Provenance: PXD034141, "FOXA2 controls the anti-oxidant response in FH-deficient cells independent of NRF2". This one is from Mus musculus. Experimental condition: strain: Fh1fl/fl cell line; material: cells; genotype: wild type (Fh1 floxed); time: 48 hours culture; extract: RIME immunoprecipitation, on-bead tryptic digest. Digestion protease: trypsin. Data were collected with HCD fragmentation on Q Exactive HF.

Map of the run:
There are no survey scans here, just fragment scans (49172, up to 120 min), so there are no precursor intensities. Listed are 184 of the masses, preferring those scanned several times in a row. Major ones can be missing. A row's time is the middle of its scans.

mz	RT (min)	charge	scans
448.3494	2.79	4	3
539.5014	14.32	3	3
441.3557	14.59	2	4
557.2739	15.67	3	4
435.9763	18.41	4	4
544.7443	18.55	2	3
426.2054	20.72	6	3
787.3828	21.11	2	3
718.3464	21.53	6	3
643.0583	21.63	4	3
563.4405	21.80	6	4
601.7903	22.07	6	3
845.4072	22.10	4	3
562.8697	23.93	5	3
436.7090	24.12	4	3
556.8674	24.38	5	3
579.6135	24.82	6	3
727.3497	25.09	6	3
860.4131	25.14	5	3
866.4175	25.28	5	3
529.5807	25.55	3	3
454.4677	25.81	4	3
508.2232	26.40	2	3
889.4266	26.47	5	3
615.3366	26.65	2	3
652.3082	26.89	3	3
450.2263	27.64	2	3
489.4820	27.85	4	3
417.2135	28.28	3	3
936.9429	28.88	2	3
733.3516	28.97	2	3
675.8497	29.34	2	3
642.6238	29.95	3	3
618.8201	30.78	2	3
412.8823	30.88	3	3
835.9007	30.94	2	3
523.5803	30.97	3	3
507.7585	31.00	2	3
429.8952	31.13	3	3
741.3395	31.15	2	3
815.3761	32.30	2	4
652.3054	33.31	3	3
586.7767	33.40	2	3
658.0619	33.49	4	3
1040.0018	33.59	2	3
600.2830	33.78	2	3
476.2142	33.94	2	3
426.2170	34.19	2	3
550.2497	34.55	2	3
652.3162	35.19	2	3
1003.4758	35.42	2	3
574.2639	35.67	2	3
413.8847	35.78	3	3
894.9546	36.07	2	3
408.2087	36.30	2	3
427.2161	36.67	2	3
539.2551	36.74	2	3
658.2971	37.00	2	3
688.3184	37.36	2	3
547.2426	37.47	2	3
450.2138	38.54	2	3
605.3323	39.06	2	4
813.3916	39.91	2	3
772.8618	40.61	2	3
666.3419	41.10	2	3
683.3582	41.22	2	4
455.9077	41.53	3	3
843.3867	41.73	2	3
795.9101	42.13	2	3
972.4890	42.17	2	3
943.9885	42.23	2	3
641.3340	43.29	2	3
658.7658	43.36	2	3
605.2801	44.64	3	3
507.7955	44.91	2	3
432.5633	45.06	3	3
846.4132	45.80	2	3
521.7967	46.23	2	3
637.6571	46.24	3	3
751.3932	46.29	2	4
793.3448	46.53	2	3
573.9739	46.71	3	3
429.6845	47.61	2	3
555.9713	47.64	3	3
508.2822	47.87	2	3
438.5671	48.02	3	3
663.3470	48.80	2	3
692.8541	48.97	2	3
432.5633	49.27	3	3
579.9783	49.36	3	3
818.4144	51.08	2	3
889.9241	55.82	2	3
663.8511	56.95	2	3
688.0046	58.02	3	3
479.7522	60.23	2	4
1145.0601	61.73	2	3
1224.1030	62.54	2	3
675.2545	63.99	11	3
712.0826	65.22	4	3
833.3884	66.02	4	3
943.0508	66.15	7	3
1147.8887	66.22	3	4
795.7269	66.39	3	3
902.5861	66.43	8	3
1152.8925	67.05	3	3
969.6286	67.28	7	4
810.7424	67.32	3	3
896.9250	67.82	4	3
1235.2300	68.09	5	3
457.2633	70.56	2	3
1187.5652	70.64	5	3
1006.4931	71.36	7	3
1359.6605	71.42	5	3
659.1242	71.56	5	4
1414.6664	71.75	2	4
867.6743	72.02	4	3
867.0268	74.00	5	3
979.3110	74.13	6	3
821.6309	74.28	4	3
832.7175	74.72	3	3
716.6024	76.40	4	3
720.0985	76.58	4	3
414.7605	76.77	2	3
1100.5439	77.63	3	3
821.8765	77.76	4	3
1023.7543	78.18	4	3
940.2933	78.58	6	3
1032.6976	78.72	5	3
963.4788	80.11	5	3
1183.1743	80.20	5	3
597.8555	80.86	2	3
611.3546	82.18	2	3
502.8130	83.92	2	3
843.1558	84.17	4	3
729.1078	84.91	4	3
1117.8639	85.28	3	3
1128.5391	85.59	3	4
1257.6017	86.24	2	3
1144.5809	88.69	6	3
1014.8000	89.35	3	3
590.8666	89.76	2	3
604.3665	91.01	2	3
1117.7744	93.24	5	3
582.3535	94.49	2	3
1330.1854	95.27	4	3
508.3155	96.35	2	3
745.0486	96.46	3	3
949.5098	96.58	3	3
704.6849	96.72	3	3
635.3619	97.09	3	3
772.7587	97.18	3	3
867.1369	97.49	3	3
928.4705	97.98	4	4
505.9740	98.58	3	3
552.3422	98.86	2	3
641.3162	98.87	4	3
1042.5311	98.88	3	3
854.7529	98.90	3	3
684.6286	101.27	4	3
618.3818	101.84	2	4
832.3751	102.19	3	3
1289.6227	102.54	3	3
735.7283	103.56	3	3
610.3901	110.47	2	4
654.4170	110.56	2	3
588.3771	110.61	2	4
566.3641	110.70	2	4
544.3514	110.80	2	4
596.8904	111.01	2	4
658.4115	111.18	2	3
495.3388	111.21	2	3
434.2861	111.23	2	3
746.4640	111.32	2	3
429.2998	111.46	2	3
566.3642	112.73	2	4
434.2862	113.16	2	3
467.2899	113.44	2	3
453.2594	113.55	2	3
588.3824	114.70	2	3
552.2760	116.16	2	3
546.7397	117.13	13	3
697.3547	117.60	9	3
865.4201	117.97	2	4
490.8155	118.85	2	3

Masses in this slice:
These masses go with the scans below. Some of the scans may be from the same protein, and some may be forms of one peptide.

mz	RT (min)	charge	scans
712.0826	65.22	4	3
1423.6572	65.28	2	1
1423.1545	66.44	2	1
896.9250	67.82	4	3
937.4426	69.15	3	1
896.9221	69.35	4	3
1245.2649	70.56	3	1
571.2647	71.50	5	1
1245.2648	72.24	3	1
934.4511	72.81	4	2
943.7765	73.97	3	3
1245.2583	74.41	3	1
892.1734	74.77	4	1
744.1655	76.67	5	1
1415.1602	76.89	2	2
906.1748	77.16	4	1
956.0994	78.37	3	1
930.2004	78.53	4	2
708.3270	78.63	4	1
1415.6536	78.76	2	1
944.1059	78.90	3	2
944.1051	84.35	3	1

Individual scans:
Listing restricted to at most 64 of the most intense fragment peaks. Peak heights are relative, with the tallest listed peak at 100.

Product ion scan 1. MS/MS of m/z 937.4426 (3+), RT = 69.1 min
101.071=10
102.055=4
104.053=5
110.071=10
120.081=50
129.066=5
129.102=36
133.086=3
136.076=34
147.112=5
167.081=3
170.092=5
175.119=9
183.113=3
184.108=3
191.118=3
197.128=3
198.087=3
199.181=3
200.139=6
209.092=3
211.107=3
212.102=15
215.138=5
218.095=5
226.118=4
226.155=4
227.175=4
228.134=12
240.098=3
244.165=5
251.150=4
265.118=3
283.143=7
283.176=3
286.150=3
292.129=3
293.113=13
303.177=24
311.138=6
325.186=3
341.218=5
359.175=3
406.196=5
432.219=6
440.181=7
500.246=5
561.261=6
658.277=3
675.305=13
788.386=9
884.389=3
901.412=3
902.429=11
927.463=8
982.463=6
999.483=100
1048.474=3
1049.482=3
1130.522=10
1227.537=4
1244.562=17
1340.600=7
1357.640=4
Peak labels: y1 at 175.119, y2 at 303.177, y3 at 432.219, y4 at 561.261, y5 at 675.305, y6 at 788.386, y7 at 902.429, y8 at 999.483, y8 2+ at 500.246, y9 at 1130.522, y10 at 1244.562, y11 at 1357.640, b8 at 901.412, b9 at 1048.474, y2-NH3 at 286.150, y5-NH3 at 658.277, y8-NH3 at 982.463, y10-NH3 at 1227.537, b8-NH3 at 884.389, internal PN-CO at 184.108, internal IL-CO at 199.181, internal LN-CO at 200.139, internal PN at 212.102, internal KD(-h2o) at 226.118, internal IL at 227.175, internal LN at 228.134, internal YE-CO at 265.118, internal FY-CO at 283.143, internal YE at 293.113, internal FY at 311.138, internal PNL at 325.186, internal ILN at 341.218, internal LNM at 359.175, internal YEI at 406.196, internal FYE at 440.181, imm(Q) at 101.071, imm(E) at 102.055, imm(M) at 104.053, imm(F) at 120.081, imm(Y) at 136.076, b9 isotope at 1049.482
Matches:
1) FNKD(-h2o)QQSAFYEILNMPNLNEEQR	50%
2) FNKDQQS(-h2o)AFYEILNMPNLNEEQR	20%
3) other	30%

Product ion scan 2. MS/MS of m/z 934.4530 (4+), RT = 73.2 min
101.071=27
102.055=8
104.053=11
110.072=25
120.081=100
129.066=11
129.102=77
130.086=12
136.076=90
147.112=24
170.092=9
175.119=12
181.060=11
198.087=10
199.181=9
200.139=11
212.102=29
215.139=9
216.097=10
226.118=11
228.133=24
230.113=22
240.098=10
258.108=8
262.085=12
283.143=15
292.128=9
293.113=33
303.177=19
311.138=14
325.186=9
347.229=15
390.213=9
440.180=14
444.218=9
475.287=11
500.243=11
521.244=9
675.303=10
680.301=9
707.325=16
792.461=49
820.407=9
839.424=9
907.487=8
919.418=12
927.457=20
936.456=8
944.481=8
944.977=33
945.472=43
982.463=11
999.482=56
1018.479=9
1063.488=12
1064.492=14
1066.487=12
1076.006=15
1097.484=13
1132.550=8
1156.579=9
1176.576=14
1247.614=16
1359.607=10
Peak labels: y1 at 147.112, y3 at 347.229, y4 at 475.287, y7 at 792.461, y8 at 907.487, y16 2+ at 944.481, b3 at 390.213, b8 at 919.418, b9 at 1066.487, y1-H2O at 129.102, y1-NH3 at 130.086, internal PNL at 325.186, internal FYE at 440.180, internal KDQQ at 500.243, imm(Q) at 101.071, imm(E) at 102.055, imm(M) at 104.053, imm(F) at 120.081, imm(Y) at 136.076, y16 2+ isotope at 944.977, y16 2+ 2nd isotope at 945.472
Matches:
1) FNKDQQSAFYEILNM(ox)PNLNEEQRN(deam)GFIQSLK picked at isotope +2	85%
2) other	15%

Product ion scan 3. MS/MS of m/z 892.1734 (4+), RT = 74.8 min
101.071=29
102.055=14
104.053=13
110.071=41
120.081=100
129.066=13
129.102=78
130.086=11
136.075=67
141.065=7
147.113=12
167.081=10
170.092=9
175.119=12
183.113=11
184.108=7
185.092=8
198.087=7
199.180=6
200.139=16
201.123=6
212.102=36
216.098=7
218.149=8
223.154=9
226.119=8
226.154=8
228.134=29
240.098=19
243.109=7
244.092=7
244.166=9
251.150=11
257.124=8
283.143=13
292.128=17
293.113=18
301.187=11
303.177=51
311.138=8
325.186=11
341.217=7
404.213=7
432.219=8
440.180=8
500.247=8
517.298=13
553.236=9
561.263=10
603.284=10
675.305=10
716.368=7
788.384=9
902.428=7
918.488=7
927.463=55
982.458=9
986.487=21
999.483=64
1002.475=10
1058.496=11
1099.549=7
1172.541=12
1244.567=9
Peak labels: y1 at 175.119, y2 at 303.177, y3 at 432.219, y4 at 561.263, y5 at 675.305, y6 at 788.384, y7 at 902.428, y8 2+ at 500.247, y10 at 1244.567, b3 at 240.098, b26 3+ at 1002.475, y8-NH3 at 982.458, a2 at 141.065, a3 at 212.102, internal QS-H2O at 198.087, internal LN-CO at 200.139, internal QS at 216.098, internal LN at 228.134, internal QN at 243.109, internal DQ at 244.092, internal QQ at 257.124, internal FY-CO at 283.143, internal YE at 293.113, internal FY at 311.138, internal PNL at 325.186, internal ILN at 341.217, internal FYE at 440.180, imm(Q) at 101.071, imm(E) at 102.055, imm(M) at 104.053, imm(F) at 120.081, imm(Y) at 136.075
Matches:
1) AD(-h2o)AQQNKFNKDQQSAFYEILNMPNLNEEQR	30%
2) other	70%

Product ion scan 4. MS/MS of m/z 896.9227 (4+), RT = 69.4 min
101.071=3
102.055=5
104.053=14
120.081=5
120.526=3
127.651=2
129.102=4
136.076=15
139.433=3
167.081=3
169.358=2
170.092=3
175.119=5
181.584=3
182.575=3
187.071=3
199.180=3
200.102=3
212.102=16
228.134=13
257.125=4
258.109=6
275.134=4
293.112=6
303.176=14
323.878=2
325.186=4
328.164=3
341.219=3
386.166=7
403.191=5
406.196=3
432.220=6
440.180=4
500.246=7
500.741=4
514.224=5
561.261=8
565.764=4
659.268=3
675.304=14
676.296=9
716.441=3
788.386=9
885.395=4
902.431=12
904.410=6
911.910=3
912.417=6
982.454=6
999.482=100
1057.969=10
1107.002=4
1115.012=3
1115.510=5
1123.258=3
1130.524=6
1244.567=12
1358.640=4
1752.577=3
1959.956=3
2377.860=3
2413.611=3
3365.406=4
Peak labels: y1 at 175.119, y2 at 303.176, y3 at 432.220, y4 at 561.261, y5 at 675.304, y6 at 788.386, y7 at 902.431, y8 at 999.482, y8 2+ at 500.246, y9 at 1130.524, y9 2+ at 565.764, y10 at 1244.567, b2 at 187.071, b3 at 258.109, b4 at 386.166, b5 at 514.224, b8 at 904.410, b18 2+ at 1057.969, y8-NH3 at 982.454, internal AQ at 200.102, internal PN at 212.102, internal LN at 228.134, internal QQ at 257.125, internal YE at 293.112, internal PNL at 325.186, internal ILN at 341.219, internal YEI at 406.196, internal FYE at 440.180, imm(Q) at 101.071, imm(E) at 102.055, imm(M) at 104.053, imm(F) at 120.081, imm(Y) at 136.076
Matches:
1) ADAQQN(deam)KFNKDQQSAFYEILNMPNLNEEQR	70%
2) ADAQQNKFN(deam)KDQQSAFYEILNMPNLNEEQR	10%
3) ADAQQNKFNKDQQ(deam)SAFYEILNMPNLNEEQR	5%
4) ADAQQNKFNKDQ(deam)QSAFYEILNMPNLNEEQR	5%

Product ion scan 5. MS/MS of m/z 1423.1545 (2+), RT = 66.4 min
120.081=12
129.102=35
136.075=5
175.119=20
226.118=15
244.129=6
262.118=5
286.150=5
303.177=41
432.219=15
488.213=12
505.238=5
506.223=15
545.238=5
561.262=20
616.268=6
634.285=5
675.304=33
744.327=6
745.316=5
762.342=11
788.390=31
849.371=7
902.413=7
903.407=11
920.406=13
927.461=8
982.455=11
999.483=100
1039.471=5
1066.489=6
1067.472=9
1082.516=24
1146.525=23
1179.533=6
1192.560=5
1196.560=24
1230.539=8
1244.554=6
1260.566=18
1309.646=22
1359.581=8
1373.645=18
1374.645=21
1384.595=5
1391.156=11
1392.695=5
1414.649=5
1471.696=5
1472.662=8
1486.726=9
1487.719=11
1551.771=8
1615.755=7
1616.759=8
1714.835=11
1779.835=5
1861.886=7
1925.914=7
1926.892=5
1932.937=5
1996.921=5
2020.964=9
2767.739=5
Peak labels: y1 at 175.119, y2 at 303.177, y3 at 432.219, y4 at 561.262, y5 at 675.304, y6 at 788.390, y8 at 999.483, y9 at 1146.525, y10 at 1260.566, y11 at 1373.645, y12 at 1486.726, y13 at 1615.755, y15 at 1925.914, y16 at 1996.921, b2 at 262.118, b4 at 505.238, b5 at 634.285, b6 at 762.342, b7 at 849.371, b8 at 920.406, b9 at 1067.472, b10 at 1230.539, b11 at 1359.581, b12 at 1472.662, y2-NH3 at 286.150, y8-NH3 at 982.455, y9-CH4SO at 1082.516, y10-CH4SO at 1196.560, y11-CH4SO at 1309.646, y13-CH4SO at 1551.771, y14-CH4SO at 1714.835, y16-CH4SO at 1932.937, b4-NH3 at 488.213, b5-H2O at 616.268, b6-H2O at 744.327, b6-NH3 at 745.316, p-CH4SO 2+ at 1391.156, p-NH3 2+ at 1414.649, internal KD at 244.129, imm(F) at 120.081, imm(Y) at 136.075, y11 isotope at 1374.645, y12 isotope at 1487.719, y13 isotope at 1616.759
Matches:
1) FNKDQ(deam)QSAFYEILNM(ox)PNLNEEQR	45%
2) FN(deam)KDQQSAFYEILNM(ox)PNLNEEQR	45%

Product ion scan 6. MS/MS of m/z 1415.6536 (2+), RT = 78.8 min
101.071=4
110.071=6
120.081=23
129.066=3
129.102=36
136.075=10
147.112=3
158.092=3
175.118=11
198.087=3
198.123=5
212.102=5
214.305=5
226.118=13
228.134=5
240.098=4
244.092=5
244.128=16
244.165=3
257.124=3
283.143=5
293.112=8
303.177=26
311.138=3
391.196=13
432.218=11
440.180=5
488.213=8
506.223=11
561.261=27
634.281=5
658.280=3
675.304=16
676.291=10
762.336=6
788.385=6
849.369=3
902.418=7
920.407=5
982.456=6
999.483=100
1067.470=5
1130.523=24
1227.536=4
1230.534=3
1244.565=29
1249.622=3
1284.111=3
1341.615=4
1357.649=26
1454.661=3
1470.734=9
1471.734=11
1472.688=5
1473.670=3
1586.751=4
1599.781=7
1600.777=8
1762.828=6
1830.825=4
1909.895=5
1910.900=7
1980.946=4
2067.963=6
Peak labels: y1 at 175.118, y2 at 303.177, y3 at 432.218, y4 at 561.261, y5 at 675.304, y6 at 788.385, y8 at 999.483, y9 at 1130.523, y10 at 1244.565, y11 at 1357.649, y12 at 1470.734, y13 at 1599.781, y14 at 1762.828, y15 at 1909.895, y16 at 1980.946, y17 at 2067.963, y21 2+ at 1284.111, y22 2+ at 1341.615, b3 at 391.196, b4 at 506.223, b5 at 634.281, b6 at 762.336, b7 at 849.369, b8 at 920.407, b9 at 1067.470, b10 at 1230.534, b15 at 1830.825, y1-NH3 at 158.092, y5-NH3 at 658.280, y8-NH3 at 982.456, y10-NH3 at 1227.536, b4-H2O at 488.213, b12-H2O at 1454.661, internal PN at 212.102, internal LN at 228.134, internal DQ at 244.092, internal N(deam)K at 244.128, internal QQ at 257.124, internal FY-CO at 283.143, internal YE at 293.112, internal FY at 311.138, internal FYE at 440.180, imm(Q) at 101.071, imm(F) at 120.081, imm(Y) at 136.075, y12 isotope at 1471.734, y13 isotope at 1600.777, y15 isotope at 1910.900
Matches:
1) FN(deam)KDQQSAFYEILNMPNLNEEQR picked at isotope +1	90%

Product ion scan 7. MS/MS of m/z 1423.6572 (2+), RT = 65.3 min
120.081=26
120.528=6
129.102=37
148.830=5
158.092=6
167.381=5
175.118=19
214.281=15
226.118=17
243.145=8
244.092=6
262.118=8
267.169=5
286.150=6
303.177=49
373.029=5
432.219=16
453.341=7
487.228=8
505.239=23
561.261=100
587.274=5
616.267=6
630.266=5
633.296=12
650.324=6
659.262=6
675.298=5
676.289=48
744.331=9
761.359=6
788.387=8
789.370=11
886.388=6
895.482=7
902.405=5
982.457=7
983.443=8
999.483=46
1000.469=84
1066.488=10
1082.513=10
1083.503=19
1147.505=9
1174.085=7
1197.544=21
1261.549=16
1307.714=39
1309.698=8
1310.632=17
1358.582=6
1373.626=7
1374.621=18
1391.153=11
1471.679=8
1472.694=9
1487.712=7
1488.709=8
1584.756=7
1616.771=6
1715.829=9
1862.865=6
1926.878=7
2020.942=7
Peak labels: y1 at 175.118, y2 at 303.177, y3 at 432.219, y4 at 561.261, y5 at 676.289, y6 at 789.370, y8 at 1000.469, y9 at 1147.505, y10 at 1261.549, y11 at 1374.621, y12 at 1487.712, y13 at 1616.771, y15 at 1926.878, b2 at 262.118, b4 at 505.239, b5 at 633.296, b6 at 761.359, b9 at 1066.488, b11 at 1358.582, b12 at 1471.679, b13 at 1584.756, y1-NH3 at 158.092, y2-NH3 at 286.150, y5-NH3 at 659.262, y7-NH3 at 886.388, y8-H2O at 982.457, y8-NH3 at 983.443, y9-CH4SO at 1083.503, y10-CH4SO at 1197.544, y11-CH4SO at 1310.632, y14-CH4SO at 1715.829, y17-CH4SO at 2020.942, b4-H2O at 487.228, b5-NH3 at 616.267, b6-NH3 at 744.331, b8-NH3 at 902.405, p-CH4SO 2+ at 1391.153, internal NK at 243.145, internal DQ at 244.092, imm(F) at 120.081, b12 isotope at 1472.694, y12 isotope at 1488.709
Matches:
1) FNKDQQSAFYEILNM(ox)PNLN(deam)EEQR picked at isotope +1	90%

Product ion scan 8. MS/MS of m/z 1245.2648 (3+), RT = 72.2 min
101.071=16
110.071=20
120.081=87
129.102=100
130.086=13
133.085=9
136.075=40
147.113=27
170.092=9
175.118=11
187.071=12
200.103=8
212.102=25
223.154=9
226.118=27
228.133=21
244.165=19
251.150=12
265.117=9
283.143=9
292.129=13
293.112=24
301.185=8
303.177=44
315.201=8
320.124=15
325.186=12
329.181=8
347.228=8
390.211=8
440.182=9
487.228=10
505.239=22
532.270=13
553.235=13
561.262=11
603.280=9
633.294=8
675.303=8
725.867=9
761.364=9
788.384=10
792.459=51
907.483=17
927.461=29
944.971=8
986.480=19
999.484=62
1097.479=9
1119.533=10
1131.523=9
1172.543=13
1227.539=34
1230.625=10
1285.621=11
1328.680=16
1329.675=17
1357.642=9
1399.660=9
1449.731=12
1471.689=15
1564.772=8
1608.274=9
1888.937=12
Peak labels: y1 at 147.113, y3 at 347.228, y7 at 792.459, y8 at 907.483, y12 at 1449.731, y13 at 1564.772, y16 at 1888.937, y16 2+ at 944.971, b3 at 390.211, b4 at 505.239, b5 at 633.294, b6 at 761.364, b12 at 1471.689, y1-H2O at 129.102, y1-NH3 at 130.086, y23-NH3 2+ at 1399.660, b4-H2O at 487.228, internal N(deam)GF at 320.124, internal PNL at 325.186, internal IQS at 329.181, internal FYE at 440.182, imm(Q) at 101.071, imm(F) at 120.081, imm(Y) at 136.075
Matches:
1) FNKDQQSAFYEILNM(ox)PNLN(deam)EEQRN(deam)GFIQSLK	75%
2) FNKDQQSAFYEILNM(ox)PN(deam)LNEEQRN(deam)GFIQSLK	5%
3) other	20%

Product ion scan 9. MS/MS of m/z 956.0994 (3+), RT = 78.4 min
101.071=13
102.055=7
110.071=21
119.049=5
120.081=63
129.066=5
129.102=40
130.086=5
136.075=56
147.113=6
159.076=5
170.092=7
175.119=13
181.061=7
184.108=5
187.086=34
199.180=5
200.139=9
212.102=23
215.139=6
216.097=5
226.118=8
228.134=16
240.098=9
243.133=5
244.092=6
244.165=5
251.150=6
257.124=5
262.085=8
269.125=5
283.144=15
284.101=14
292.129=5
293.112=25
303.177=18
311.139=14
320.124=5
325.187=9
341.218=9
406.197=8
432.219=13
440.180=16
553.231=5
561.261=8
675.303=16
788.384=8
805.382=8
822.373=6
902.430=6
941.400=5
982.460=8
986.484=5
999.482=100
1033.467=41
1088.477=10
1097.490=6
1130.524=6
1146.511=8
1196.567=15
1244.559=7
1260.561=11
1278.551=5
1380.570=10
Peak labels: y1 at 175.119, y2 at 303.177, y3 at 432.219, y4 at 561.261, y5 at 675.303, y6 at 788.384, y7 at 902.430, y8 at 999.482, y9 at 1146.511, y10 at 1260.561, b8 at 941.400, b9 at 1088.477, b11 at 1380.570, y8-NH3 at 982.460, y10-CH4SO at 1196.567, internal SA at 159.076, internal PN-CO at 184.108, internal LN-CO at 200.139, internal PN at 212.102, internal EI-CO at 215.139, internal QS at 216.097, internal LN at 228.134, internal EI at 243.133, internal NE at 244.092, internal QQ at 257.124, internal NM(ox) at 262.085, internal FY-CO at 283.144, internal YE at 293.112, internal FY at 311.139, internal PNL at 325.187, internal ILN at 341.218, internal YEI at 406.197, internal FYE at 440.180, imm(Q) at 101.071, imm(E) at 102.055, imm(F) at 120.081, imm(Y) at 136.075
Matches:
1) FNKDQQSAFYEILNM(ox)PNLNEEQR, carrying a sodium ion in place of a proton (+21.982 Da) at an undetermined site	90%

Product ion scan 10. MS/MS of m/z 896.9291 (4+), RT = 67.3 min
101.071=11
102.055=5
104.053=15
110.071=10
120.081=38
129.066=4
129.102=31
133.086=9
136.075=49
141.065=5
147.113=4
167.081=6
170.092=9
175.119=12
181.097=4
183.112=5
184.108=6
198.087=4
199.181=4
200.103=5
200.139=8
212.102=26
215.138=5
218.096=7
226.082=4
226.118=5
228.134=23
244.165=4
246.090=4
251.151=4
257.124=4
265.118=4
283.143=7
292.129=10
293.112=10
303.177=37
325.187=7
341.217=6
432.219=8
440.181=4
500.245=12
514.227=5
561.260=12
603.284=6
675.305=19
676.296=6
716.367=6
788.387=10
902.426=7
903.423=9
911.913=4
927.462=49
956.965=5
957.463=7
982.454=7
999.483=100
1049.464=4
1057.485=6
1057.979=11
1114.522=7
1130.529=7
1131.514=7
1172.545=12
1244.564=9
Peak labels: y1 at 175.119, y2 at 303.177, y3 at 432.219, y4 at 561.260, y5 at 675.305, y6 at 788.387, y7 at 902.426, y8 at 999.483, y8 2+ at 500.245, y9 at 1130.529, y10 at 1244.564, b5 at 514.227, b8 at 903.423, b18 2+ at 1057.485, y8-NH3 at 982.454, internal PN-CO at 184.108, internal AQ at 200.103, internal LN-CO at 200.139, internal PN at 212.102, internal NM-CO at 218.096, internal LN at 228.134, internal NM at 246.090, internal QQ at 257.124, internal YE-CO at 265.118, internal YE at 293.112, internal PNL at 325.187, internal ILN at 341.217, internal FYE at 440.181, imm(Q) at 101.071, imm(E) at 102.055, imm(M) at 104.053, imm(F) at 120.081, imm(Y) at 136.075, b18 2+ isotope at 1057.979
Matches:
1) ADAQQNKFNKDQQSAFYEILNMPNLNEEQR picked at isotope +1	35%
2) ADAQQNKFN(deam)KDQQSAFYEILNMPNLNEEQR	20%
3) ADAQQNKFNKDQQ(deam)SAFYEILNMPNLNEEQR	15%
4) ADAQQNKFNKDQ(deam)QSAFYEILNMPNLNEEQR	10%
5) other	20%

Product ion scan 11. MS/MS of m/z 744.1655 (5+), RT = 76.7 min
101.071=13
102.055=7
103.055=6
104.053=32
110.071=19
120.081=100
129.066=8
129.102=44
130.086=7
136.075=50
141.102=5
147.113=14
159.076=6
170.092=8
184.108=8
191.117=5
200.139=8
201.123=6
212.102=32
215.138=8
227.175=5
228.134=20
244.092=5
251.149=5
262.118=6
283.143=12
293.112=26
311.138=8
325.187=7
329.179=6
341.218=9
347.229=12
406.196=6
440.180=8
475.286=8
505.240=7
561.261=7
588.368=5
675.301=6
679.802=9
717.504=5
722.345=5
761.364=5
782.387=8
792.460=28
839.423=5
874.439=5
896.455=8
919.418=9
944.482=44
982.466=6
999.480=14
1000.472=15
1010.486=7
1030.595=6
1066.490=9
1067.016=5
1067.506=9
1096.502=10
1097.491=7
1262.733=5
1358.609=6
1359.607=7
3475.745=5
Peak labels: y1 at 147.113, y3 at 347.229, y4 at 475.286, y5 at 588.368, y7 at 792.460, y13 2+ at 782.387, y16 2+ at 944.482, y18 2+ at 1067.016, b2 at 262.118, b4 at 505.240, b6 at 761.364, b8 at 919.418, b9 at 1066.490, b11 at 1358.609, b11 2+ at 679.802, y1-H2O at 129.102, y1-NH3 at 130.086, internal SA at 159.076, internal PN-CO at 184.108, internal LN-CO at 200.139, internal SL at 201.123, internal PN at 212.102, internal IL at 227.175, internal LN at 228.134, internal DQ at 244.092, internal FY-CO at 283.143, internal YE at 293.112, internal FY at 311.138, internal PNL at 325.187, internal IQS at 329.179, internal ILN at 341.218, internal YEI at 406.196, internal FYE at 440.180, imm(Q) at 101.071, imm(E) at 102.055, imm(M) at 104.053, imm(F) at 120.081, imm(Y) at 136.075, b11 isotope at 1359.607
Matches:
1) FNKDQQSAFYEILNMPNLNEEQRN(deam)GFIQSLK	80%
2) FNKDQQSAFYEILNMPNLN(deam)EEQRNGFIQSLK	5%
3) other	15%

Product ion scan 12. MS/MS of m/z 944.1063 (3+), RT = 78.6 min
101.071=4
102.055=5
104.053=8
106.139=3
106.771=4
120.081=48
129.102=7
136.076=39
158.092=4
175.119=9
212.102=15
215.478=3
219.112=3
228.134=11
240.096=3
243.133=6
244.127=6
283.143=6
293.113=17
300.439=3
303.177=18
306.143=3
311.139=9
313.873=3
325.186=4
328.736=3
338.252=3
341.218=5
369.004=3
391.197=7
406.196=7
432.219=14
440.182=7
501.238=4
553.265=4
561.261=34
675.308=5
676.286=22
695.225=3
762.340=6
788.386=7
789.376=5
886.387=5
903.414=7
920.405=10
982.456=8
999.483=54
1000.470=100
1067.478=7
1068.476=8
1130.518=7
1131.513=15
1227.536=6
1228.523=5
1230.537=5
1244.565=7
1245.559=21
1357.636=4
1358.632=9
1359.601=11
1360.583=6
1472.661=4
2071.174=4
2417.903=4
Against scan 9, this peptide measures about 35.98 Da lighter. The peaks in common include scan 9's y1, y2, y3 and y4.
Peak labels: y1 at 175.119, y2 at 303.177, y3 at 432.219, y4 at 561.261, y5 at 676.286, y6 at 789.376, y7 at 903.414, y8 at 1000.470, y9 at 1131.513, y10 at 1245.559, y11 at 1358.632, b3 at 391.197, b6 at 762.340, b8 at 920.405, b9 at 1067.478, b10 at 1230.537, b12 at 1472.661, y1-NH3 at 158.092, y7-NH3 at 886.387, y8-H2O at 982.456, y10-H2O at 1227.536, y10-NH3 at 1228.523, internal PN at 212.102, internal AF at 219.112, internal LN at 228.134, internal EI at 243.133, internal N(deam)K at 244.127, internal FY-CO at 283.143, internal YE at 293.113, internal SAF at 306.143, internal FY at 311.139, internal PNL at 325.186, internal ILN at 341.218, internal YEI at 406.196, internal FYE at 440.182, internal FYEI at 553.265, imm(Q) at 101.071, imm(E) at 102.055, imm(M) at 104.053, imm(F) at 120.081, imm(Y) at 136.076, b9 isotope at 1068.476
Matches:
1) FN(deam)KDQQSAFYEILNMPNLN(deam)EEQR	70%
2) FN(deam)KDQQSAFYEILNMPN(deam)LNEEQR	15%

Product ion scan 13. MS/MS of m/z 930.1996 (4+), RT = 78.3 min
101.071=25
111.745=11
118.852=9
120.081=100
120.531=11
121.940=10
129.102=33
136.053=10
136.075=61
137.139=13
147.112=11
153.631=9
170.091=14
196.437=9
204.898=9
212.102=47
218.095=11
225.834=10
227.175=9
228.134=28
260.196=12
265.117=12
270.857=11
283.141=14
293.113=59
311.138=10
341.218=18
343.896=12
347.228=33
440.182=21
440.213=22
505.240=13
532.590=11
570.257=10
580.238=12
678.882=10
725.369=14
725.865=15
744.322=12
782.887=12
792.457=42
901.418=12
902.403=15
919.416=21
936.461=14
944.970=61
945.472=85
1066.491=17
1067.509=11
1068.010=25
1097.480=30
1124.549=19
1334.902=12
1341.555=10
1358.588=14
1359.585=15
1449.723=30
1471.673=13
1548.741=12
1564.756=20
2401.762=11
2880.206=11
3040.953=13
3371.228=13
Peak labels: y1 at 147.112, y2 at 260.196, y3 at 347.228, y7 at 792.457, y12 at 1449.723, y12 2+ at 725.369, y13 at 1564.756, y13 2+ at 782.887, y16 2+ at 944.970, y18 2+ at 1067.509, b4 at 505.240, b8 at 919.416, b9 at 1066.491, b11 at 1358.588, b12 at 1471.673, y1-H2O at 129.102, y16-NH3 2+ at 936.461, b6-NH3 at 744.322, b8-H2O at 901.418, b8-NH3 at 902.403, b11-NH3 at 1341.555, internal PN at 212.102, internal IL at 227.175, internal LN at 228.134, internal YE-CO at 265.117, internal FY-CO at 283.141, internal YE at 293.113, internal FY at 311.138, internal ILN at 341.218, internal FYE at 440.182, internal PNLN(deam) at 440.213, imm(Q) at 101.071, imm(F) at 120.081, imm(Y) at 136.075, y12 2+ isotope at 725.865, y16 2+ isotope at 945.472, y18 2+ isotope at 1068.010, b11 isotope at 1359.585
Matches:
1) FNKDQQSAFYEILNMPNLN(deam)EEQRN(deam)GFIQSLK	85%
2) other	15%

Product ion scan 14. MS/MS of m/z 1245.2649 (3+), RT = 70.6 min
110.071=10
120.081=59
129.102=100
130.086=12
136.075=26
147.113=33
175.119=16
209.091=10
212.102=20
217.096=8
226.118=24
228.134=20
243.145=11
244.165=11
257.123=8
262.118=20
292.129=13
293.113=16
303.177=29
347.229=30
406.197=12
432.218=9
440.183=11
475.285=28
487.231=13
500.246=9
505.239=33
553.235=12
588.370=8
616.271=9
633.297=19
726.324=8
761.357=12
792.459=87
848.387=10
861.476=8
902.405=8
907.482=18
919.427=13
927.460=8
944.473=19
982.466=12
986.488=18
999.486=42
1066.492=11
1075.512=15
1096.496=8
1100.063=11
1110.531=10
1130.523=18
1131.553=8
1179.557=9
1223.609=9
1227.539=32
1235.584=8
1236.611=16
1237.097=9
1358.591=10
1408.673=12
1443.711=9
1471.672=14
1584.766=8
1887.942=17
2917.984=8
Against scan 13, this peptide measures about 16.00 Da heavier. Recurring here: scan 13's b4, b8, b9, b11, b12, y1, y3 and y7. Moved by the same mass, divided by the ion's charge: that scan's y18 2+ to 1075.512.
Peak labels: y1 at 147.113, y3 at 347.229, y4 at 475.285, y5 at 588.370, y7 at 792.459, y8 at 907.482, y16 at 1887.942, y16 2+ at 944.473, y18 2+ at 1075.512, y24 2+ at 1443.711, b2 at 262.118, b4 at 505.239, b5 at 633.297, b6 at 761.357, b7 at 848.387, b8 at 919.427, b9 at 1066.492, b11 at 1358.591, b12 at 1471.672, b13 at 1584.766, y1-H2O at 129.102, y1-NH3 at 130.086, b4-H2O at 487.231, b5-NH3 at 616.271, b8-NH3 at 902.405, internal PN at 212.102, internal NL at 228.134, internal NK at 243.145, internal QQ at 257.123, internal YE at 293.113, internal YEI at 406.197, internal FYE at 440.183, internal KDQQ at 500.246, imm(F) at 120.081, imm(Y) at 136.075
Matches:
1) FNKDQQSAFYEILN(deam)M(ox)PNLNEEQRN(deam)GFIQSLK	70%
2) FNKDQQSAFYEILNM(ox)PNLNEEQRN(deam)GFIQSLK picked at isotope +1	25%

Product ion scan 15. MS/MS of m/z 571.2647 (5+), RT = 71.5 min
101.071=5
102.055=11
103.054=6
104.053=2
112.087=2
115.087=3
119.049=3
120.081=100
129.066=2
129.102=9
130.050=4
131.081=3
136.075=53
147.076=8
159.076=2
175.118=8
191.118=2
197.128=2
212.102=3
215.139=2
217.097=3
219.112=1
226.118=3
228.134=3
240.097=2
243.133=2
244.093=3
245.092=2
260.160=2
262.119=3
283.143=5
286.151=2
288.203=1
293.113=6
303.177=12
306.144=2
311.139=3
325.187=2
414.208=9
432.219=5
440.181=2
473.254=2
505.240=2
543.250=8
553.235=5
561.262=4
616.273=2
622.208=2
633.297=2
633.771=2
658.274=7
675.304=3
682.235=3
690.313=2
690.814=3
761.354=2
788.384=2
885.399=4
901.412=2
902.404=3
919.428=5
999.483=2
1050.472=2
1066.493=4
Peak labels: nothing assigned
Matches: no reliable match

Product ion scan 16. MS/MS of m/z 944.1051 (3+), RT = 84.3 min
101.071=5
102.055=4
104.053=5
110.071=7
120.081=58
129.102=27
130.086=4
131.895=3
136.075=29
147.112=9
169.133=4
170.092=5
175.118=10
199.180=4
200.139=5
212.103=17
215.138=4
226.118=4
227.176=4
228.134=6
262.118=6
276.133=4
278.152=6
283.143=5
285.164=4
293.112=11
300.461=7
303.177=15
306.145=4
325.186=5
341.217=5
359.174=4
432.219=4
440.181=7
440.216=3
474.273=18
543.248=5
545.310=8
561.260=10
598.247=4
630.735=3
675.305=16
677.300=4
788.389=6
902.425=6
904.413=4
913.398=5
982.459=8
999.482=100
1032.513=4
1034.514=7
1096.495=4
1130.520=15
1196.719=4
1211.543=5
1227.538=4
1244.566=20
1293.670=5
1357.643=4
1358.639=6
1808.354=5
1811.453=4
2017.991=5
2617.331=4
Peak labels: y1 at 175.118, y2 at 303.177, y3 at 432.219, y4 at 561.260, y5 at 675.305, y6 at 788.389, y7 at 902.425, y8 at 999.482, y9 at 1130.520, y10 at 1244.566, y11 at 1357.643, b2 at 262.118, y2-H2O at 285.164, y4-H2O at 543.248, y8-NH3 at 982.459, y10-NH3 at 1227.538, y20-H2O 2+ at 1211.543, internal IL-CO at 199.180, internal LN-CO at 200.139, internal PN at 212.103, internal IL at 227.176, internal LN at 228.134, internal YE at 293.112, internal SAF at 306.145, internal PNL at 325.186, internal ILN at 341.217, internal LNM at 359.174, internal FYE at 440.181, imm(Q) at 101.071, imm(E) at 102.055, imm(M) at 104.053, imm(F) at 120.081, imm(Y) at 136.075, y11 isotope at 1358.639
Matches:
1) FNKDQQ(deam)SAFYEILNMPNLNEEQR picked at isotope +1	40%
2) FNKDQ(deam)QSAFYEILNMPNLNEEQR picked at isotope +1	35%
3) FNKDQ(deam)Q(deam)SAFYEILNMPNLNEEQR	10%
4) other	15%

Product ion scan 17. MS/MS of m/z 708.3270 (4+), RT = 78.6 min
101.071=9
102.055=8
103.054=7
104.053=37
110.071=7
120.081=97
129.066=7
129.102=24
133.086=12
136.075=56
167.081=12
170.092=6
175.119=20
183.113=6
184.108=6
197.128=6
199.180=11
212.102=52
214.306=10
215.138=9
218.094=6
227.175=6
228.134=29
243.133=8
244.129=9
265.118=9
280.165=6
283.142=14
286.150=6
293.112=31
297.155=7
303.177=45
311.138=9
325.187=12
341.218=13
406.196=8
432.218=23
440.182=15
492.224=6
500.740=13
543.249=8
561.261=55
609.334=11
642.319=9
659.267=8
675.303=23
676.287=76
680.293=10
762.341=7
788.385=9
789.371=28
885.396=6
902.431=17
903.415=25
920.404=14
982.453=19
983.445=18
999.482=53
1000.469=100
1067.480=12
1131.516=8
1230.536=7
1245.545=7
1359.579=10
Against scan 9, this peptide measures about 36.00 Da lighter. The peaks in common include that scan's y1, y2, y3 and y4.
Peak labels: y1 at 175.119, y2 at 303.177, y3 at 432.218, y4 at 561.261, y5 at 676.287, y6 at 789.371, y7 at 903.415, y8 at 1000.469, y8 2+ at 500.740, y9 at 1131.516, y10 at 1245.545, b6 at 762.341, b8 at 920.404, b9 at 1067.480, b10 at 1230.536, b11 at 1359.579, b11 2+ at 680.293, y2-NH3 at 286.150, y4-H2O at 543.249, y5-NH3 at 659.267, y7-H2O at 885.396, y8-H2O at 982.453, y8-NH3 at 983.445, y8-NH3 2+ at 492.224, internal PN-CO at 184.108, internal IL-CO at 199.180, internal PN at 212.102, internal EI-CO at 215.138, internal IL at 227.175, internal LN at 228.134, internal EI at 243.133, internal N(deam)K at 244.129, internal YE-CO at 265.118, internal FY-CO at 283.142, internal YE at 293.112, internal FY at 311.138, internal PNL at 325.187, internal ILN at 341.218, internal YEI at 406.196, internal FYE at 440.182, imm(Q) at 101.071, imm(E) at 102.055, imm(M) at 104.053, imm(F) at 120.081, imm(Y) at 136.075
Matches:
1) FN(deam)KDQQSAFYEILNMPNLN(deam)EEQR	65%
2) FNKDQ(deam)QSAFYEILNMPNLN(deam)EEQR	15%
3) FNKDQQ(deam)SAFYEILNMPNLN(deam)EEQR	15%

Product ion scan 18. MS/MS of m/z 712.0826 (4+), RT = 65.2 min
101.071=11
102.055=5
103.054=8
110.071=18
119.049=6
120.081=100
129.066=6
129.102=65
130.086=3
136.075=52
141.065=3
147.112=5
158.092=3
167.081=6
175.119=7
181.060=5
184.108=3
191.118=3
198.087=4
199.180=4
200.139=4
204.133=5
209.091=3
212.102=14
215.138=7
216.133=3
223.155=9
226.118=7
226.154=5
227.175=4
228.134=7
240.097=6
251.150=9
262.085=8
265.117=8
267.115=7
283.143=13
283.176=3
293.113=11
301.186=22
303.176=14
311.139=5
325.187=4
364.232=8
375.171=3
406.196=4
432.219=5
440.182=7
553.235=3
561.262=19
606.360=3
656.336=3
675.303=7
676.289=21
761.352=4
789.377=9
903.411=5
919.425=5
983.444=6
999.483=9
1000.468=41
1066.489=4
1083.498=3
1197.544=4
Compared with scan 9, the neutral mass is about 20.98 Da lighter. The peaks in common include scan 9's y1, y2, y3 and y4.
Peak labels: y1 at 175.119, y2 at 303.176, y3 at 432.219, y4 at 561.262, y5 at 676.289, y6 at 789.377, y7 at 903.411, y8 at 1000.468, b6 at 761.352, b8 at 919.425, b9 at 1066.489, y1-NH3 at 158.092, y8-NH3 at 983.444, y9-CH4SO at 1083.498, y10-CH4SO at 1197.544, internal PN-CO at 184.108, internal IL-CO at 199.180, internal LN-CO at 200.139, internal PN at 212.102, internal IL at 227.175, internal LN at 228.134, internal NM(ox) at 262.085, internal YE-CO at 265.117, internal FY-CO at 283.143, internal YE at 293.113, internal FY at 311.139, internal PNL at 325.187, internal LNM(ox) at 375.171, internal YEI at 406.196, internal FYE at 440.182, imm(Q) at 101.071, imm(E) at 102.055, imm(F) at 120.081, imm(Y) at 136.075
Matches:
1) FNKDQQSAFYEILNM(ox)PNLN(deam)EEQR	98%

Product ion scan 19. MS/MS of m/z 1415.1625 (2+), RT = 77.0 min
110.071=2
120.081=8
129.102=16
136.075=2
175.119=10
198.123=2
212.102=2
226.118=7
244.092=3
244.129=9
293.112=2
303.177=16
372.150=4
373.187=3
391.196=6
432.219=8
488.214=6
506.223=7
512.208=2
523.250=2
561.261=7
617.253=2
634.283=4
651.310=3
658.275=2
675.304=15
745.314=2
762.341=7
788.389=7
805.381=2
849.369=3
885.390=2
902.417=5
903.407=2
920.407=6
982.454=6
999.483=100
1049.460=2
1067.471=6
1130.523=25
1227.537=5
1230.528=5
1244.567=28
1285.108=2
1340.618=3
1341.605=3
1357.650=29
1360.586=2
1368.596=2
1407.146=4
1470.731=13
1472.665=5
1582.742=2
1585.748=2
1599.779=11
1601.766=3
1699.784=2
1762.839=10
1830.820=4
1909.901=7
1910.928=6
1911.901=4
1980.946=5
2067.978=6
Against scan 18, the neutral mass is about 15.99 Da lighter. Shared peaks include scan 18's y1, y2, y3 and y4.
Peak labels: y1 at 175.119, y2 at 303.177, y3 at 432.219, y4 at 561.261, y5 at 675.304, y6 at 788.389, y8 at 999.483, y9 at 1130.523, y10 at 1244.567, y11 at 1357.650, y12 at 1470.731, y13 at 1599.779, y14 at 1762.839, y15 at 1909.901, y16 at 1980.946, y17 at 2067.978, b3 at 391.196, b4 at 506.223, b5 at 634.283, b6 at 762.341, b7 at 849.369, b8 at 920.407, b9 at 1067.471, b10 at 1230.528, b12 at 1472.665, b13 at 1585.748, b14 at 1699.784, b15 at 1830.820, y5-NH3 at 658.275, y8-NH3 at 982.454, y10-NH3 at 1227.537, y11-NH3 at 1340.618, y13-NH3 at 1582.742, b3-H2O at 373.187, b4-H2O at 488.214, b5-NH3 at 617.253, b6-NH3 at 745.314, b9-H2O at 1049.460, internal PN at 212.102, internal DQ at 244.092, internal N(deam)K at 244.129, internal YE at 293.112, internal DQQ at 372.150, imm(F) at 120.081, imm(Y) at 136.075
Matches:
1) FN(deam)KDQQSAFYEILNMPNLNEEQR	95%

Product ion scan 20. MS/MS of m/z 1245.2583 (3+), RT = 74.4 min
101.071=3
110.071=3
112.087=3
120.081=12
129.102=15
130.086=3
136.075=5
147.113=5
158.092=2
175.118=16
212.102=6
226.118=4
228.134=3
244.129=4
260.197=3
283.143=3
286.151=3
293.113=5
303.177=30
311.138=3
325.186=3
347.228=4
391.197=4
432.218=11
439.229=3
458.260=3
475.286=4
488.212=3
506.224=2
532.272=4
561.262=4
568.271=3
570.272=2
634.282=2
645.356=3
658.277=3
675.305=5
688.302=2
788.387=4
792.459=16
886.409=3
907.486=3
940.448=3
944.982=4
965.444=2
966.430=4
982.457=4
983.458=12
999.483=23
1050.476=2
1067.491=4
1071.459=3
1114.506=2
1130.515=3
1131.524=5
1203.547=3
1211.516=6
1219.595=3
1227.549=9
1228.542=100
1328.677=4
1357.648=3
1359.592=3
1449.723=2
Compared with scan 13, the neutral mass is about 15.98 Da heavier. Recurring here: scan 13's y1, y2, y3, y7 and y12.
Peak labels: y1 at 147.113, y2 at 260.197, y3 at 347.228, y4 at 475.286, y7 at 792.459, y8 at 907.486, y12 at 1449.723, b3 at 391.197, b4 at 506.224, b5 at 634.282, b11 at 1359.592, y1-H2O at 129.102, y1-NH3 at 130.086, y4-NH3 at 458.260, b4-H2O at 488.212, imm(Q) at 101.071, imm(R-NH3) at 112.087, imm(F) at 120.081, imm(Y) at 136.075
Matches:
1) FN(deam)KDQQSAFYEILNM(ox)PNLNEEQRN(deam)GFIQSLK	85%
2) other	15%

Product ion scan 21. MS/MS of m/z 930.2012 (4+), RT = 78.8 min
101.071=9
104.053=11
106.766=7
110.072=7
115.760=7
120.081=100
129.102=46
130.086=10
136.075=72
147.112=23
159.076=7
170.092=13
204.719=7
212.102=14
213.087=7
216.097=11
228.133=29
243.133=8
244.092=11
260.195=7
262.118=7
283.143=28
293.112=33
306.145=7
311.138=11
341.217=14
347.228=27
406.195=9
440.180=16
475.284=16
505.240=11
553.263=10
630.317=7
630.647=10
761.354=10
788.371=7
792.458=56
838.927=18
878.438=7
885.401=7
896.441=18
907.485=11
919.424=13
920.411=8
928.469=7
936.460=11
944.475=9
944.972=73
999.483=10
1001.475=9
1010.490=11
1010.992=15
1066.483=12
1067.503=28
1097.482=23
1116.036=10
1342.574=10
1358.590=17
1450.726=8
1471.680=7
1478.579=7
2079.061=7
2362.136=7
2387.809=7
Same precursor as scan 13. A modification may sit on another residue here, which would move the fragments between the two sites. Recurring here: that scan's b11, b12, y1, y2, y3, y7, y16 2+ and y18 2+.
Peak labels: y1 at 147.112, y2 at 260.195, y3 at 347.228, y4 at 475.284, y7 at 792.458, y8 at 907.485, y14 2+ at 838.927, y15 2+ at 896.441, y16 2+ at 944.972, y16 3+ at 630.317, y17 2+ at 1010.490, y18 2+ at 1067.503, b2 at 262.118, b4 at 505.240, b6 at 761.354, b8 at 919.424, b9 at 1066.483, b11 at 1358.590, b12 at 1471.680, y1-H2O at 129.102, y1-NH3 at 130.086, y16-NH3 2+ at 936.460, y17-H2O 2+ at 1001.475, internal SA at 159.076, internal PN(deam) at 213.087, internal QS at 216.097, internal LN at 228.133, internal EI at 243.133, internal DQ at 244.092, internal FY-CO at 283.143, internal YE at 293.112, internal SAF at 306.145, internal FY at 311.138, internal ILN at 341.217, internal YEI at 406.195, internal FYE at 440.180, internal FYEI at 553.263, imm(Q) at 101.071, imm(M) at 104.053, imm(F) at 120.081, imm(Y) at 136.075, y16 3+ isotope at 630.647, y17 2+ isotope at 1010.992
Matches:
1) FNKDQQSAFYEILNMPN(deam)LNEEQRN(deam)GFIQSLK	85%
2) FNKDQQSAFYEILNMPNLNEEQ(deam)RN(deam)GFIQSLK	5%

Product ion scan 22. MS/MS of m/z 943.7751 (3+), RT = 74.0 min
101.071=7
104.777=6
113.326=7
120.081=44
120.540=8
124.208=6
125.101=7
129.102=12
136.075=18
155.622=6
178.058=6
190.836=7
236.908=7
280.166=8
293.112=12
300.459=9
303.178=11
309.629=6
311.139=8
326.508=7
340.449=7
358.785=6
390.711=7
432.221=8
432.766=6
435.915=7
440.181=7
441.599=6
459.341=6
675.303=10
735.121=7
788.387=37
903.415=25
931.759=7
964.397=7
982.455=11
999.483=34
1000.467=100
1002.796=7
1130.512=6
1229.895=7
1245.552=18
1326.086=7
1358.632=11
The same neutral mass as scan 19, in a different charge state, but 3 min earlier. A modification may sit on another residue here, which would move the fragments between the two sites. The peaks in common include that scan's y2, y3, y5 and y6.
Peak labels: y2 at 303.178, y3 at 432.221, y5 at 675.303, y6 at 788.387, y7 at 903.415, y8 at 1000.467, y10 at 1245.552, y11 at 1358.632, y8-H2O at 982.455, internal YE at 293.112, internal FY at 311.139, internal FYE at 440.181, imm(Q) at 101.071, imm(F) at 120.081, imm(Y) at 136.075
Matches:
1) FNKDQQSAFYEILNMPN(deam)LNEEQR	85%
2) other	15%

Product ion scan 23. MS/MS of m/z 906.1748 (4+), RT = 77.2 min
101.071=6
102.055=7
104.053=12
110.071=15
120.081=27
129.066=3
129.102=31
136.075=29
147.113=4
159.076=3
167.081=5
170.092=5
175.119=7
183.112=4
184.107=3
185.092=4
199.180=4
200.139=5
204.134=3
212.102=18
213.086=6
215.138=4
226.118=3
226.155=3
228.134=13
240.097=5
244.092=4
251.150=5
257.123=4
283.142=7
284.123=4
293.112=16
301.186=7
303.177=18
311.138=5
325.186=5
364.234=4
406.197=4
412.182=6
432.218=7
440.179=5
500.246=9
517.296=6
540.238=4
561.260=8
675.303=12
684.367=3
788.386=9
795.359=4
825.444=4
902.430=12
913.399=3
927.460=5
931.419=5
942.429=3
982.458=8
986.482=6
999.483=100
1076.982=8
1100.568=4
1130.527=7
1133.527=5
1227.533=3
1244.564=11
Peak labels: y1 at 175.119, y2 at 303.177, y3 at 432.218, y4 at 561.260, y5 at 675.303, y6 at 788.386, y7 at 902.430, y8 at 999.483, y8 2+ at 500.246, y8-NH3 at 982.458, b3-H2O at 240.097, a2 at 159.076, internal PN-CO at 184.107, internal LN-CO at 200.139, internal PN at 212.102, internal LN at 228.134, internal NE at 244.092, internal QQ at 257.123, internal FY-CO at 283.142, internal YE at 293.112, internal FY at 311.138, internal PNL at 325.186, internal YEI at 406.197, internal FYE at 440.179, imm(Q) at 101.071, imm(E) at 102.055, imm(M) at 104.053, imm(F) at 120.081, imm(Y) at 136.075
Matches:
1) ADAQQNKFNKDQQSAFYEILNM(ox)PNLNEEQR and a sodium ion in place of a proton (+21.982 Da), position not fixed by the fragments	40%
2) other	60%

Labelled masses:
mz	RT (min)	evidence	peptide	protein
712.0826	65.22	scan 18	FNKDQQSAFYEILNM(ox)PNLN(deam)EEQR	spa of Staphylococcus aureus, a contaminant
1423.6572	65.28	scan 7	FNKDQQSAFYEILNM(ox)PNLN(deam)EEQR picked at isotope +1	spa of Staphylococcus aureus, a contaminant
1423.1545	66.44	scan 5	FNKDQ(deam)QSAFYEILNM(ox)PNLNEEQR (site uncertain)	spa of Staphylococcus aureus, a contaminant
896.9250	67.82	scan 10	ADAQQNKFNKDQQSAFYEILNMPNLNEEQR picked at isotope +1 (only a guess)	spa of Staphylococcus aureus, a contaminant, if the peptide is right
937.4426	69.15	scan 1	FNKD(-h2o)QQSAFYEILNMPNLNEEQR (only a guess)	spa of Staphylococcus aureus, a contaminant, if the peptide is right
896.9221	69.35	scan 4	ADAQQN(deam)KFNKDQQSAFYEILNMPNLNEEQR (site uncertain)	spa of Staphylococcus aureus, a contaminant
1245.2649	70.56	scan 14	FNKDQQSAFYEILN(deam)M(ox)PNLNEEQRN(deam)GFIQSLK (uncertain)	spa of Staphylococcus aureus, a contaminant
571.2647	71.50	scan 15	not assigned	-
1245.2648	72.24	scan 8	FNKDQQSAFYEILNM(ox)PNLN(deam)EEQRN(deam)GFIQSLK (uncertain)	spa of Staphylococcus aureus, a contaminant, if the peptide is right
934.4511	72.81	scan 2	FNKDQQSAFYEILNM(ox)PNLNEEQRN(deam)GFIQSLK picked at isotope +2	spa of Staphylococcus aureus, a contaminant
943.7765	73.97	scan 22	FNKDQQSAFYEILNMPN(deam)LNEEQR	spa of Staphylococcus aureus, a contaminant
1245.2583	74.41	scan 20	FN(deam)KDQQSAFYEILNM(ox)PNLNEEQRN(deam)GFIQSLK	spa of Staphylococcus aureus, a contaminant
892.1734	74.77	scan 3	AD(-h2o)AQQNKFNKDQQSAFYEILNMPNLNEEQR (only a guess)	spa of Staphylococcus aureus, a contaminant, if the peptide is right
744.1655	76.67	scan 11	FNKDQQSAFYEILNMPNLNEEQRN(deam)GFIQSLK (site uncertain)	spa of Staphylococcus aureus, a contaminant
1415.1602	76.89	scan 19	FN(deam)KDQQSAFYEILNMPNLNEEQR	spa of Staphylococcus aureus, a contaminant
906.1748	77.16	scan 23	ADAQQNKFNKDQQSAFYEILNM(ox)PNLNEEQR with a sodium ion in place of a proton (+21.982 Da) (unlocalised) (only a guess)	spa of Staphylococcus aureus, a contaminant, if the peptide is right
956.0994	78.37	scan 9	FNKDQQSAFYEILNM(ox)PNLNEEQR with a sodium ion in place of a proton (+21.982 Da); the site is not settled	spa of Staphylococcus aureus, a contaminant
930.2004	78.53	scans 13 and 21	FNKDQQSAFYEILNMPNLN(deam)EEQRN(deam)GFIQSLK	spa of Staphylococcus aureus, a contaminant
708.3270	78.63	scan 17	FN(deam)KDQQSAFYEILNMPNLN(deam)EEQR (site uncertain)	spa of Staphylococcus aureus, a contaminant
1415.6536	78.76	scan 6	FN(deam)KDQQSAFYEILNMPNLNEEQR picked at isotope +1	spa of Staphylococcus aureus, a contaminant
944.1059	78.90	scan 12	FN(deam)KDQQSAFYEILNMPNLN(deam)EEQR (site uncertain)	spa of Staphylococcus aureus, a contaminant
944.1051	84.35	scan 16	FNKDQQ(deam)SAFYEILNMPNLNEEQR picked at isotope +1 (only a guess)	spa of Staphylococcus aureus, a contaminant, if the peptide is right

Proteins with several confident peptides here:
- Scans 2, 4, 5, 6, 7, 9, 11, 12, 13, 14, 17, 18, 19, 20, 21 and 22: 3 peptides of Immunoglobulin G-binding protein A (spa, P38507, Staphylococcus aureus), a common contaminant. These scans cover residues 93-130 of its 508 residues. Scans 1, 3, 8, 10, 16 and 23 may belong here too.